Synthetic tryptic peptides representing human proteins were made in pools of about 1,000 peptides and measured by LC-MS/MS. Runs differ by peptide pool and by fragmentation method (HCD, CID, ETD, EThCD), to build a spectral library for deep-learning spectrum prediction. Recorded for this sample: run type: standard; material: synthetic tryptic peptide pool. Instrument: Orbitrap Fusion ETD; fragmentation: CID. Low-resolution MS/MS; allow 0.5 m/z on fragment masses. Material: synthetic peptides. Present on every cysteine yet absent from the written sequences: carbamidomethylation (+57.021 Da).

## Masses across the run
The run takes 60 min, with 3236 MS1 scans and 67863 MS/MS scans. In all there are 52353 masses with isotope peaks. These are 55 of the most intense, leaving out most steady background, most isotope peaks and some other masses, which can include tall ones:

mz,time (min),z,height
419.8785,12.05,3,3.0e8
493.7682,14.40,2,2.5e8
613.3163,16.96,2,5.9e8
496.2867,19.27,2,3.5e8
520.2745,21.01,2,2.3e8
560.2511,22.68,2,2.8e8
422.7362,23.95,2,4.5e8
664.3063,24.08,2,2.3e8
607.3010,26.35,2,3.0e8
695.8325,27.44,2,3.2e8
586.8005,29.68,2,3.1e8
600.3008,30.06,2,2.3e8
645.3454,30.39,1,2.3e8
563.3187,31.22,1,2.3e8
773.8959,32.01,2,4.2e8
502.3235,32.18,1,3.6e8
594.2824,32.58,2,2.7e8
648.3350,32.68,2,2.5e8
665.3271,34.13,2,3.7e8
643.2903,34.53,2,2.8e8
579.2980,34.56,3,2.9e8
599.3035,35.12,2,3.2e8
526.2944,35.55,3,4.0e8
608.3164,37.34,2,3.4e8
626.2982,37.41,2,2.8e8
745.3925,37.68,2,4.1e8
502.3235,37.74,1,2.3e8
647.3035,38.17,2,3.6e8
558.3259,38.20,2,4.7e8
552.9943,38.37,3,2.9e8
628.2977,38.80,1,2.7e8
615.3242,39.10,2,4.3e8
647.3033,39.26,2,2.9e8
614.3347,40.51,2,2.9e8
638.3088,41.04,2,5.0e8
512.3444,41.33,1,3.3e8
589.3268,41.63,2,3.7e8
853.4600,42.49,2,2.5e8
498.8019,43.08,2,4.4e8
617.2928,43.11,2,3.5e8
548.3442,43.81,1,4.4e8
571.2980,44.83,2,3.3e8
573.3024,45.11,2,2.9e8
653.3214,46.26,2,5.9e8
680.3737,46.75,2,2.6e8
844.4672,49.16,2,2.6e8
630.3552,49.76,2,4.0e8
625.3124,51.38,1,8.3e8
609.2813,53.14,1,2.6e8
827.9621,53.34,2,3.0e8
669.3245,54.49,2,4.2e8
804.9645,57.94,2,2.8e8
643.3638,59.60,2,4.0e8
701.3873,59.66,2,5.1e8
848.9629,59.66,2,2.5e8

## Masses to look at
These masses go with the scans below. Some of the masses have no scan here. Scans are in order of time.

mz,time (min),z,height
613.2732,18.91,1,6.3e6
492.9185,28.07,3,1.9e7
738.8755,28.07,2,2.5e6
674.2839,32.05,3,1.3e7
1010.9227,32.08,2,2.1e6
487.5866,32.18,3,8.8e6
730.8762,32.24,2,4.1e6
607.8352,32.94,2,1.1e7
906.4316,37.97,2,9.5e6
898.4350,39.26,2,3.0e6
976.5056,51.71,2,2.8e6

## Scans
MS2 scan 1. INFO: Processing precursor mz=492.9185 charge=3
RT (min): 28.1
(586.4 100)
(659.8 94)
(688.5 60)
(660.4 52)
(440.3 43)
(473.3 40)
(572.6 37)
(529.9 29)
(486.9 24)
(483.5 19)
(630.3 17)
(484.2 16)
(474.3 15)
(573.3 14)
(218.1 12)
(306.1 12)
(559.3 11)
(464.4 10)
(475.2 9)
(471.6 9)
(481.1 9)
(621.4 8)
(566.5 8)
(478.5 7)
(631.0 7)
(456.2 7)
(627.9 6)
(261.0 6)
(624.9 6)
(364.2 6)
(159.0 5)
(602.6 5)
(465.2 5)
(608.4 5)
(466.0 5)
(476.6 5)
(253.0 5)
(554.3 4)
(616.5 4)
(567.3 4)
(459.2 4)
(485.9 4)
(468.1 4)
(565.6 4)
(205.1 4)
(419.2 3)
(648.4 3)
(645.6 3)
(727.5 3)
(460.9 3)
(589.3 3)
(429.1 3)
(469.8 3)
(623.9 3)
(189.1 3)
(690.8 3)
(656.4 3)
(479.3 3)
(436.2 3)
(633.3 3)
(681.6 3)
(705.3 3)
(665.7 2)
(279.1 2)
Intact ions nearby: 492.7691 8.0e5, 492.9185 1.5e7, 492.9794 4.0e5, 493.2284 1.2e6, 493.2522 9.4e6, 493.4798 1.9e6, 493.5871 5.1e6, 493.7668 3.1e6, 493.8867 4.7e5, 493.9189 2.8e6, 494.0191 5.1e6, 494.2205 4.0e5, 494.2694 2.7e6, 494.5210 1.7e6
Likeliest peptide: TGFLM[+15.9949]SSYKVEAK - 99%
Fragment annotation: 586.4 y10++ | 659.8 y11++ | 688.5 y12++ | 440.3 y11+++ | 529.9 y9++ | 486.9 precursor-H2O+++ | 630.3 b11++ | 218.1 y2 | 306.1 b3 | 159.0 b2 | 419.2 b4

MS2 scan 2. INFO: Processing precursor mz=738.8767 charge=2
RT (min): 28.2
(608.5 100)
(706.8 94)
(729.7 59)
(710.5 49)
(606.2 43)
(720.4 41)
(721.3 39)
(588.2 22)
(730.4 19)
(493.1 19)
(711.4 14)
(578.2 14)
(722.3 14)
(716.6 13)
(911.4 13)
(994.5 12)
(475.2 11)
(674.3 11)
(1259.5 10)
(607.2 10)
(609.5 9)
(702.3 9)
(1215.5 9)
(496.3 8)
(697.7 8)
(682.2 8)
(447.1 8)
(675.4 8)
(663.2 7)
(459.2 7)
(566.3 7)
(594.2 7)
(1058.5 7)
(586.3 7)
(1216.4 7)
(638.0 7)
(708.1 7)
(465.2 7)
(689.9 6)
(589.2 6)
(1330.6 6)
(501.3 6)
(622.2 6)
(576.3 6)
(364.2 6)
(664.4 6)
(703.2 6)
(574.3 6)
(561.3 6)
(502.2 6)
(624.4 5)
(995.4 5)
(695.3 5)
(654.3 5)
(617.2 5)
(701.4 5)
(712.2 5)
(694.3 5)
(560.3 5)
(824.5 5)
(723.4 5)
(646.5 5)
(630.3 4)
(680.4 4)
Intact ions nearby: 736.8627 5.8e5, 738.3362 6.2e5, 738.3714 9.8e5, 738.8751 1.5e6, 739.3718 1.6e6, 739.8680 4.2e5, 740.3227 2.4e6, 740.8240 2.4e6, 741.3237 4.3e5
Likeliest peptide: TGFLM[+15.9949]SSYKVEAK - 99%
Fragment annotation: 729.7 precursor-H2O++ | 720.4 y6-NH3 | 911.4 y8 | 1259.5 b11 | 566.3 b5 | 1058.5 y9 | 586.3 y10++ | 1330.6 b12 | 574.3 y5 | 824.5 y7

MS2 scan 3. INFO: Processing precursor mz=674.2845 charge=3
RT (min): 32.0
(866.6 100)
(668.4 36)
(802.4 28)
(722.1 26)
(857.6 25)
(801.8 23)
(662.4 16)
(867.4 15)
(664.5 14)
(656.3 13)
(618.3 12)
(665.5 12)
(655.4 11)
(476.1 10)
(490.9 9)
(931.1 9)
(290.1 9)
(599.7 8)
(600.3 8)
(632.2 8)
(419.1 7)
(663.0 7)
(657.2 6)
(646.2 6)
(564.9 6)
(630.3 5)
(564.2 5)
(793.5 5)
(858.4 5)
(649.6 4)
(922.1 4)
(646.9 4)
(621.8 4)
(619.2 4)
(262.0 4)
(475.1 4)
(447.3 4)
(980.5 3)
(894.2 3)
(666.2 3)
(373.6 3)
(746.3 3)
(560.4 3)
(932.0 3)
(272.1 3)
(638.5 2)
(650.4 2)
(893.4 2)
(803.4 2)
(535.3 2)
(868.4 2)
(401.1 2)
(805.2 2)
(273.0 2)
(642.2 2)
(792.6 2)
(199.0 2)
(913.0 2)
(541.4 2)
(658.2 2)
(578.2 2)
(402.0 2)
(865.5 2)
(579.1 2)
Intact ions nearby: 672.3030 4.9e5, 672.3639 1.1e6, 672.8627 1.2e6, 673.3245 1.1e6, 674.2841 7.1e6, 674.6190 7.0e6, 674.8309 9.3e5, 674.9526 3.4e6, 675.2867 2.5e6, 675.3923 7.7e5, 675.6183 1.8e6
Likeliest peptide: CEECDEAFSFKSNLER - 99%
Fragment annotation: 866.6 y14++ | 668.4 precursor-H2O+++ | 722.1 y12++ | 857.6 y14-H2O++ | 801.8 y13++ | 664.5 y11++ | 618.3 y5 | 655.4 y11-H2O++ | 490.9 y8++ | 931.1 y15++ | 290.1 b2 | 599.7 y10++ | 419.1 b3 | 564.2 y9++ | 619.2 y5 M+1 | 262.0 a2 | 980.5 y8 | 894.2 b7 | 746.3 y6 | 272.1 b2-H2O | 893.4 y7 | 401.1 b3-H2O | 805.2 b6-H2O

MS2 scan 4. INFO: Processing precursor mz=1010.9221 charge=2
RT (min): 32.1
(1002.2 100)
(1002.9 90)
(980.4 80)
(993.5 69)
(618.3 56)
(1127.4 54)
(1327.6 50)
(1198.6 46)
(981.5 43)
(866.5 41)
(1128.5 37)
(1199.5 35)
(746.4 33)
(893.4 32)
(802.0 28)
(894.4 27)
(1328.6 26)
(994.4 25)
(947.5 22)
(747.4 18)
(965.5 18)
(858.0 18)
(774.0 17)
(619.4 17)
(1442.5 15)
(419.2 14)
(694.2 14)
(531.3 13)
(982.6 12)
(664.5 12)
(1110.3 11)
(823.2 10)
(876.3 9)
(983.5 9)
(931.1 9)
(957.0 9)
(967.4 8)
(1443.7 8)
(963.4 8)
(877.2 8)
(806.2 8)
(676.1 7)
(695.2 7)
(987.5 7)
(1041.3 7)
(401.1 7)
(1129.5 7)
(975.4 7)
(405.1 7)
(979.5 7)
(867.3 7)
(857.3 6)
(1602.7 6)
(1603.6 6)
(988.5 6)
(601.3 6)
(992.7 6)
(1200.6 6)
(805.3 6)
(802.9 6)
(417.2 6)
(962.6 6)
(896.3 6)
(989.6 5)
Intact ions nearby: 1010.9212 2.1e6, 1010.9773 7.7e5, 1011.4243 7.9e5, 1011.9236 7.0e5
Same neutral mass as scan 3, in a different charge state and at about the same time. The peaks in common include that scan's y5, y6, y7, y8, y11++, y13++, y14++ and y15++.
Likeliest peptide: CEECDEAFSFKSNLER - 99%
Fragment annotation: 1002.2 precursor-H2O++ | 980.4 y8 | 618.3 y5 | 1127.4 y9 | 1327.6 y11 | 1198.6 y10 | 981.5 y8 M+1 | 866.5 y14++ | 1128.5 y9 M+1 | 1199.5 y10 M+1 | 746.4 y6 | 893.4 y7 | 802.0 y13++ | 1328.6 y11 M+1 | 747.4 y6 M+1 | 619.4 y5 M+1 | 1442.5 y12 | 419.2 b3 | 694.2 b5 | 531.3 y4 | 664.5 y11++ | 1110.3 b9-H2O | 823.2 b6 | 876.3 b7-H2O or y7-NH3 | 931.1 y15++ | 1443.7 y12 M+1 | 963.4 y8-NH3 | 806.2 b6-NH3 | 676.1 b5-H2O | 695.2 b5 M+1 | 1041.3 b8 | 401.1 b3-H2O | 857.3 y14-H2O++ | 1602.7 y13 | 1603.6 y13 M+1 | 601.3 y5-NH3 | 805.3 b6-H2O | 417.2 y3 | 962.6 y8-H2O

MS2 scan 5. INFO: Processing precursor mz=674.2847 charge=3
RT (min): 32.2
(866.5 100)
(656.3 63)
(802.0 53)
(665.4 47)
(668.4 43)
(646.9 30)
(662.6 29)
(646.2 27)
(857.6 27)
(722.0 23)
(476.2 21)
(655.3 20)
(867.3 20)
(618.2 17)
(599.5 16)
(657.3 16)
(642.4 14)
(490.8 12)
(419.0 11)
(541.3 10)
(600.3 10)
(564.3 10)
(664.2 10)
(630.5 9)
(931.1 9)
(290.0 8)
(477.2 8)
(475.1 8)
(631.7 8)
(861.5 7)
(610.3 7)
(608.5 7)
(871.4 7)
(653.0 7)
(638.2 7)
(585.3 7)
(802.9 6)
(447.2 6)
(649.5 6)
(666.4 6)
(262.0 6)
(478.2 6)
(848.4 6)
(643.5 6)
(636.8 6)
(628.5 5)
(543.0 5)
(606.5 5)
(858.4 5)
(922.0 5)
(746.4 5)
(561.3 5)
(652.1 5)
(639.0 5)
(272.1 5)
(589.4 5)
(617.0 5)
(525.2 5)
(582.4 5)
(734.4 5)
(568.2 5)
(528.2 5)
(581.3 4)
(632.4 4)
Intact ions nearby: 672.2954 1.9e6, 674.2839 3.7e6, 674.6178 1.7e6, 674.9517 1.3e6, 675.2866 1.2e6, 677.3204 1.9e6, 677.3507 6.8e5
The same precursor as scan 3 and at about the same time. Shared peaks include scan 3's y6, y8++, y9++, y11++, y12++, y13++, y14++ and y15++.
Likeliest peptide: CEECDEAFSFKSNLER - 99%
Fragment annotation: 866.5 y14++ | 802.0 y13++ | 668.4 precursor-H2O+++ | 857.6 y14-H2O++ | 722.0 y12++ | 655.3 y11-H2O++ | 618.2 y5 | 490.8 y8++ | 419.0 b3 | 564.3 y9++ | 664.2 y11++ | 931.1 y15++ | 290.0 b2 | 262.0 a2 | 746.4 y6 | 272.1 b2-H2O

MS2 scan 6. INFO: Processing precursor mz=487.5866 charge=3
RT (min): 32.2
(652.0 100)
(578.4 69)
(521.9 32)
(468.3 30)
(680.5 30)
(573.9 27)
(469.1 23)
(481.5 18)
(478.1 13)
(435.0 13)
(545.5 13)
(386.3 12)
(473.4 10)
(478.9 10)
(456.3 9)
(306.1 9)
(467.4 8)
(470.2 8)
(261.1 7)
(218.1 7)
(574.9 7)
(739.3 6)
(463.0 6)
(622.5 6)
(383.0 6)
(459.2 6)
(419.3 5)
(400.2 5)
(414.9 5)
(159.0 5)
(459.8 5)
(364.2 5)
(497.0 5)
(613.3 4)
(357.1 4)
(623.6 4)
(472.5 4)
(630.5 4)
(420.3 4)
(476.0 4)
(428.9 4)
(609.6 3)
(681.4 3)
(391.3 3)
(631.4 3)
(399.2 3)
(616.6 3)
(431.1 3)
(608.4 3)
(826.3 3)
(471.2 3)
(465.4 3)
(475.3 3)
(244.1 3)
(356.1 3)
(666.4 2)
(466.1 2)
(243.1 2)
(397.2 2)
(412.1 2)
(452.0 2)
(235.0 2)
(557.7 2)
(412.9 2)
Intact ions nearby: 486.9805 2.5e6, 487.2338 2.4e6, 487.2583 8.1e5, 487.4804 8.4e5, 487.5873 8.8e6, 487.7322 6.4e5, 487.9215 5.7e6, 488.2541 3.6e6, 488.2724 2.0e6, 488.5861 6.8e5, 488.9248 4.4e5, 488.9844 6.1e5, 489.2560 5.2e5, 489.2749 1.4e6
Compared with scan 1, this peptide measures about 16.00 Da lighter. Recurring here: that scan's b2, b3, b4 and y2. Shifted by that mass, divided by the ion's charge: scan 1's y9++ to 521.9, y10++ to 578.4, y11++ to 652.0, y12++ to 680.5.
Likeliest peptide: TGFLMSSYKVEAK - 99%
Fragment annotation: 652.0 y11++ | 578.4 y10++ | 521.9 y9++ | 680.5 y12++ | 481.5 precursor-H2O+++ | 435.0 y11+++ or b8-H2O++ | 456.3 y8++ | 306.1 b3 | 218.1 y2 | 419.3 b4 | 159.0 b2

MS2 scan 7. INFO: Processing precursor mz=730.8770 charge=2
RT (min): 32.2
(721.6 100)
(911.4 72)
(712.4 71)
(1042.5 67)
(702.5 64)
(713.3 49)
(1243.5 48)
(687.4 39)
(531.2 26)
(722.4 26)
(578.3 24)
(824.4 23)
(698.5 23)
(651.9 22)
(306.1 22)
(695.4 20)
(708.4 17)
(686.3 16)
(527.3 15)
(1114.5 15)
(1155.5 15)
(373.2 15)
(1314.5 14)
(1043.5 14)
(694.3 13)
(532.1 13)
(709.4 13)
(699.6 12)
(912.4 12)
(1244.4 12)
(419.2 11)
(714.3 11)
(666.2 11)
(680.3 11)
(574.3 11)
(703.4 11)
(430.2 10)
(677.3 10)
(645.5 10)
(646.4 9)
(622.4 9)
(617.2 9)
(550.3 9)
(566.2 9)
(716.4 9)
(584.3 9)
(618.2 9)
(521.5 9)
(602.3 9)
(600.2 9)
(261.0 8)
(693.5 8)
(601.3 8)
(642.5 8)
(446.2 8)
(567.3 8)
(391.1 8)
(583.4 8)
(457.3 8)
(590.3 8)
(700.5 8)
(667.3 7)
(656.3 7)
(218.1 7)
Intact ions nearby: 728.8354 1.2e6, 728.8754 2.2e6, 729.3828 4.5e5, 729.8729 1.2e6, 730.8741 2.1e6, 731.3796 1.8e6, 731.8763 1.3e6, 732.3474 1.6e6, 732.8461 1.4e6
Same neutral mass as scan 6, in a different charge state and at about the same time. The peaks in common include scan 6's b3, b4, y2, y10++, y11++ and y12++.
Likeliest peptide: TGFLMSSYKVEAK - 99%
Fragment annotation: 721.6 precursor-H2O++ | 911.4 y8 | 1042.5 y9 | 1243.5 b11 | 578.3 y10++ | 824.4 y7 | 651.9 y11++ | 306.1 b3 | 1114.5 b10 | 1155.5 y10 | 1314.5 b12 | 1043.5 y9 M+1 | 912.4 y8 M+1 | 1244.4 b11 M+1 | 419.2 b4 | 680.3 y12++ | 574.3 y5 | 622.4 b11++ | 550.3 b5 | 446.2 y4 | 391.1 a4 | 218.1 y2

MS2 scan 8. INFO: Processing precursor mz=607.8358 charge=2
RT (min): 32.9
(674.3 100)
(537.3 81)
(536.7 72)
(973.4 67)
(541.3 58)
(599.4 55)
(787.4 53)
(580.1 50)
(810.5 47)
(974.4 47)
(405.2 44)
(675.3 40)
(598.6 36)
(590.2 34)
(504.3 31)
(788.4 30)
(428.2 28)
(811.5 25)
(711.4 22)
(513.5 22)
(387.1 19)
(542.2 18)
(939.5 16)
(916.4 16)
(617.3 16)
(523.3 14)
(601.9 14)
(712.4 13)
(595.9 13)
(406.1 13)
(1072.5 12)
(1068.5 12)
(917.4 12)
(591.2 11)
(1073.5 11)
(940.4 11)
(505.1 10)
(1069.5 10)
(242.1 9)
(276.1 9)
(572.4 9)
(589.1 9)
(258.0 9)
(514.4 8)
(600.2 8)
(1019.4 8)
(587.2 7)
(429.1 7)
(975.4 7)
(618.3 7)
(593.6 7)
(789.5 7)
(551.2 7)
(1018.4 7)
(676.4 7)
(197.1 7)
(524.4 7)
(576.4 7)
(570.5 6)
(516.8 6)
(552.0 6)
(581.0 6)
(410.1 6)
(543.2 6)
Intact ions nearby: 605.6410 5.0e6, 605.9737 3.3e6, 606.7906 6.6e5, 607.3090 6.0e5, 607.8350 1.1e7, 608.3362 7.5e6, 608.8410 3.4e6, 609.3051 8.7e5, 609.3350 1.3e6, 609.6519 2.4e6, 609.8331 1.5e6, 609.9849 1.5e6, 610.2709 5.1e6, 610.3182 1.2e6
Likeliest peptide: AAVGEIGLVEEK - 99%
Fragment annotation: 674.3 y6 | 536.7 y10++ | 973.4 y9 | 541.3 b6 | 787.4 y7 | 810.5 b9 | 974.4 y9 M+1 | 405.2 y3 | 675.3 y6 M+1 | 598.6 precursor-H2O++ | 504.3 y4 | 788.4 y7 M+1 | 428.2 b5 | 811.5 b9 M+1 | 711.4 b8 | 387.1 y3-H2O | 542.2 b6 M+1 | 939.5 b10 | 916.4 y8 | 617.3 y5 | 523.3 b6-H2O | 712.4 b8 M+1 | 406.1 y3 M+1 | 1072.5 y10 | 1068.5 b11 | 917.4 y8 M+1 | 940.4 b10 M+1 | 505.1 y4 M+1 | 1069.5 b11 M+1 | 242.1 b3 | 276.1 y2 | 572.4 y11++ | 258.0 y2-H2O | 429.1 b5 M+1 | 618.3 y5 M+1 | 524.4 b6-H2O M+1 | 410.1 b5-H2O

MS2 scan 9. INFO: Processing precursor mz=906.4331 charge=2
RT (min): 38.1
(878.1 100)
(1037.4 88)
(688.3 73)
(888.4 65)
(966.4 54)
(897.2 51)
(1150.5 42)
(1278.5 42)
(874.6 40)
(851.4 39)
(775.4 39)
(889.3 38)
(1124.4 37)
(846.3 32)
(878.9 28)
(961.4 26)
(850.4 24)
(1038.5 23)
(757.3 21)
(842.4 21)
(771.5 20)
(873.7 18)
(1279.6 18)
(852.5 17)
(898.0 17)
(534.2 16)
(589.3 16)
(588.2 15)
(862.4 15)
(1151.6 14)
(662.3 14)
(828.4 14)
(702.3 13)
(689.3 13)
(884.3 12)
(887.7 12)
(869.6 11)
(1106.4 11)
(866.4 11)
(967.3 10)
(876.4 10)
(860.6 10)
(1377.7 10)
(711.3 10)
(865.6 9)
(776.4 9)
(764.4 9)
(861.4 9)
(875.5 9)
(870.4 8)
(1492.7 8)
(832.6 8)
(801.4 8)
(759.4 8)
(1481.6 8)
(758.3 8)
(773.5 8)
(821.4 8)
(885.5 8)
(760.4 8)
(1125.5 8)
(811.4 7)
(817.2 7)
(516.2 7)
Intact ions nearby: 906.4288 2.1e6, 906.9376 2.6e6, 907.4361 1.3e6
Likeliest peptide: M[+15.9949]ATDVQLADYPLM[+15.9949]SPK - 99%
Fragment annotation: 1037.4 y9 | 688.3 y6 | 966.4 y8 | 897.2 precursor-H2O++ | 1150.5 y10 | 1278.5 y11 | 851.4 y7 | 775.4 b7 | 1124.4 b10 | 846.3 b8 | 961.4 b9 | 1038.5 y9 M+1 | 757.3 b7-H2O | 1279.6 y11 M+1 | 852.5 y7 M+1 | 534.2 b5 | 1151.6 y10 M+1 | 662.3 b6 | 828.4 b8-H2O | 1106.4 b10-H2O | 967.3 y8 M+1 | 1377.7 y12 | 776.4 b7 M+1 | 1492.7 y13 | 1481.6 b13 | 1125.5 b10 M+1 | 516.2 b5-H2O

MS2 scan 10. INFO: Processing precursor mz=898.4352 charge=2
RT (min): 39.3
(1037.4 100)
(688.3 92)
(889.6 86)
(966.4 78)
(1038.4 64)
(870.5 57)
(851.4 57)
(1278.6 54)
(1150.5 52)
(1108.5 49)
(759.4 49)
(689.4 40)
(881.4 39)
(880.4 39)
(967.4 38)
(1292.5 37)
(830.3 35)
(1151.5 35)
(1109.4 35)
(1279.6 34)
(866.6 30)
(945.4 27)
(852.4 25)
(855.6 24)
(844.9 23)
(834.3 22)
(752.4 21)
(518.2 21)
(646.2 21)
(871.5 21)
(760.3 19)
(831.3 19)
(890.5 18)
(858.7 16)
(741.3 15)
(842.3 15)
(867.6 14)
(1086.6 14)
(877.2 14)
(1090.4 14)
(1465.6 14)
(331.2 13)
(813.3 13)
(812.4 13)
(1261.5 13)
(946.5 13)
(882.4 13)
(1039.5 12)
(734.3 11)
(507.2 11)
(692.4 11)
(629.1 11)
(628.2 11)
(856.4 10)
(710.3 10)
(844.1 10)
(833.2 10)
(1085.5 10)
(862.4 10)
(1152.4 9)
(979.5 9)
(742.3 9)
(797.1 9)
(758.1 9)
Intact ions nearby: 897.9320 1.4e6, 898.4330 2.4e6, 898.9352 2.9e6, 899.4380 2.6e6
Against scan 9, this peptide measures about 16.00 Da lighter. Shared peaks include scan 9's y6, y7, y8, y9, y10 and y11. Moved by the same mass: that scan's b5 to 518.2, b6 to 646.2, b7 to 759.4, b8 to 830.3, b9 to 945.4.
Likeliest peptide: MATDVQLADYPLM[+15.9949]SPK - 99%
Fragment annotation: 1037.4 y9 | 688.3 y6 | 889.6 precursor-H2O++ | 966.4 y8 | 1038.4 y9 M+1 | 851.4 y7 | 1278.6 y11 | 1150.5 y10 | 1108.5 b10 | 759.4 b7 | 689.4 y6 M+1 | 967.4 y8 M+1 | 830.3 b8 | 1151.5 y10 M+1 | 1109.4 b10 M+1 | 1279.6 y11 M+1 | 945.4 b9 | 852.4 y7 M+1 | 834.3 y7-NH3 | 518.2 b5 | 646.2 b6 | 760.3 b7 M+1 | 831.3 b8 M+1 | 741.3 b7-H2O | 1090.4 b10-H2O | 1465.6 b13 | 331.2 y3 | 813.3 b8-NH3 | 812.4 b8-H2O | 946.5 b9 M+1 | 629.1 b6-NH3 | 628.2 b6-H2O

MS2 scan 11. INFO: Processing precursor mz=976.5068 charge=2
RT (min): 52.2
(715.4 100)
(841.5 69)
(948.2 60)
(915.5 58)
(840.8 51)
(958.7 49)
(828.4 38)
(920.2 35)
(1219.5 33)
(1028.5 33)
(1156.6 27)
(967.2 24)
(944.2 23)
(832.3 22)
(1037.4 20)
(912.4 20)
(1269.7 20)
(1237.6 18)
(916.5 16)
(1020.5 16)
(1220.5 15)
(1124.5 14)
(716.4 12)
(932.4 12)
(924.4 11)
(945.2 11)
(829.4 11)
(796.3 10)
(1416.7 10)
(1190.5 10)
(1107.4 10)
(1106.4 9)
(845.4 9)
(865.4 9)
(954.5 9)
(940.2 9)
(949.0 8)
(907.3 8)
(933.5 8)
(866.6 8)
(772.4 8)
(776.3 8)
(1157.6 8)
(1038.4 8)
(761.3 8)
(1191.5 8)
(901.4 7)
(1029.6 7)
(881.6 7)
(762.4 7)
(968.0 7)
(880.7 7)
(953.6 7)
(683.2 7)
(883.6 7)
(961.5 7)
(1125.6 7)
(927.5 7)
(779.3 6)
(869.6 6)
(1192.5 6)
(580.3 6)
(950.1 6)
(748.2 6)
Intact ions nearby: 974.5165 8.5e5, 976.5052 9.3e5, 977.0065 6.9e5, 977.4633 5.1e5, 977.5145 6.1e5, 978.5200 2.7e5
Likeliest peptide: YENEFLQLSLPTQLEK - 90%
Fragment annotation: 715.4 y6 | 915.5 y8 | 828.4 y7 | 1219.5 b10-H2O | 1028.5 y9 | 1156.6 y10 | 1037.4 b8 | 1269.7 y11 | 1237.6 b10 | 916.5 y8 M+1 | 1020.5 b8-NH3 | 1124.5 b9 | 716.4 y6 M+1 | 924.4 b7 | 829.4 y7 M+1 | 796.3 b6 | 1416.7 y12 | 1107.4 b9-NH3 | 1106.4 b9-H2O | 907.3 b7-NH3 | 1157.6 y10 M+1 | 1038.4 b8 M+1 | 1029.6 y9 M+1 | 683.2 b5 | 1125.6 b9 M+1 | 779.3 b6-NH3

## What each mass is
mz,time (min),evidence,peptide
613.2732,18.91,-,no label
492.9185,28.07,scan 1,TGFLM[+15.9949]SSYKVEAK
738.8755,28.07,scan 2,TGFLM[+15.9949]SSYKVEAK
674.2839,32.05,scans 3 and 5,CEECDEAFSFKSNLER
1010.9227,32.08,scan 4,CEECDEAFSFKSNLER
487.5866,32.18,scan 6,TGFLMSSYKVEAK
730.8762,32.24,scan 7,TGFLMSSYKVEAK
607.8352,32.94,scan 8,AAVGEIGLVEEK
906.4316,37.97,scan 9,M[+15.9949]ATDVQLADYPLM[+15.9949]SPK
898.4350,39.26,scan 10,MATDVQLADYPLM[+15.9949]SPK
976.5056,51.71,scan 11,YENEFLQLSLPTQLEK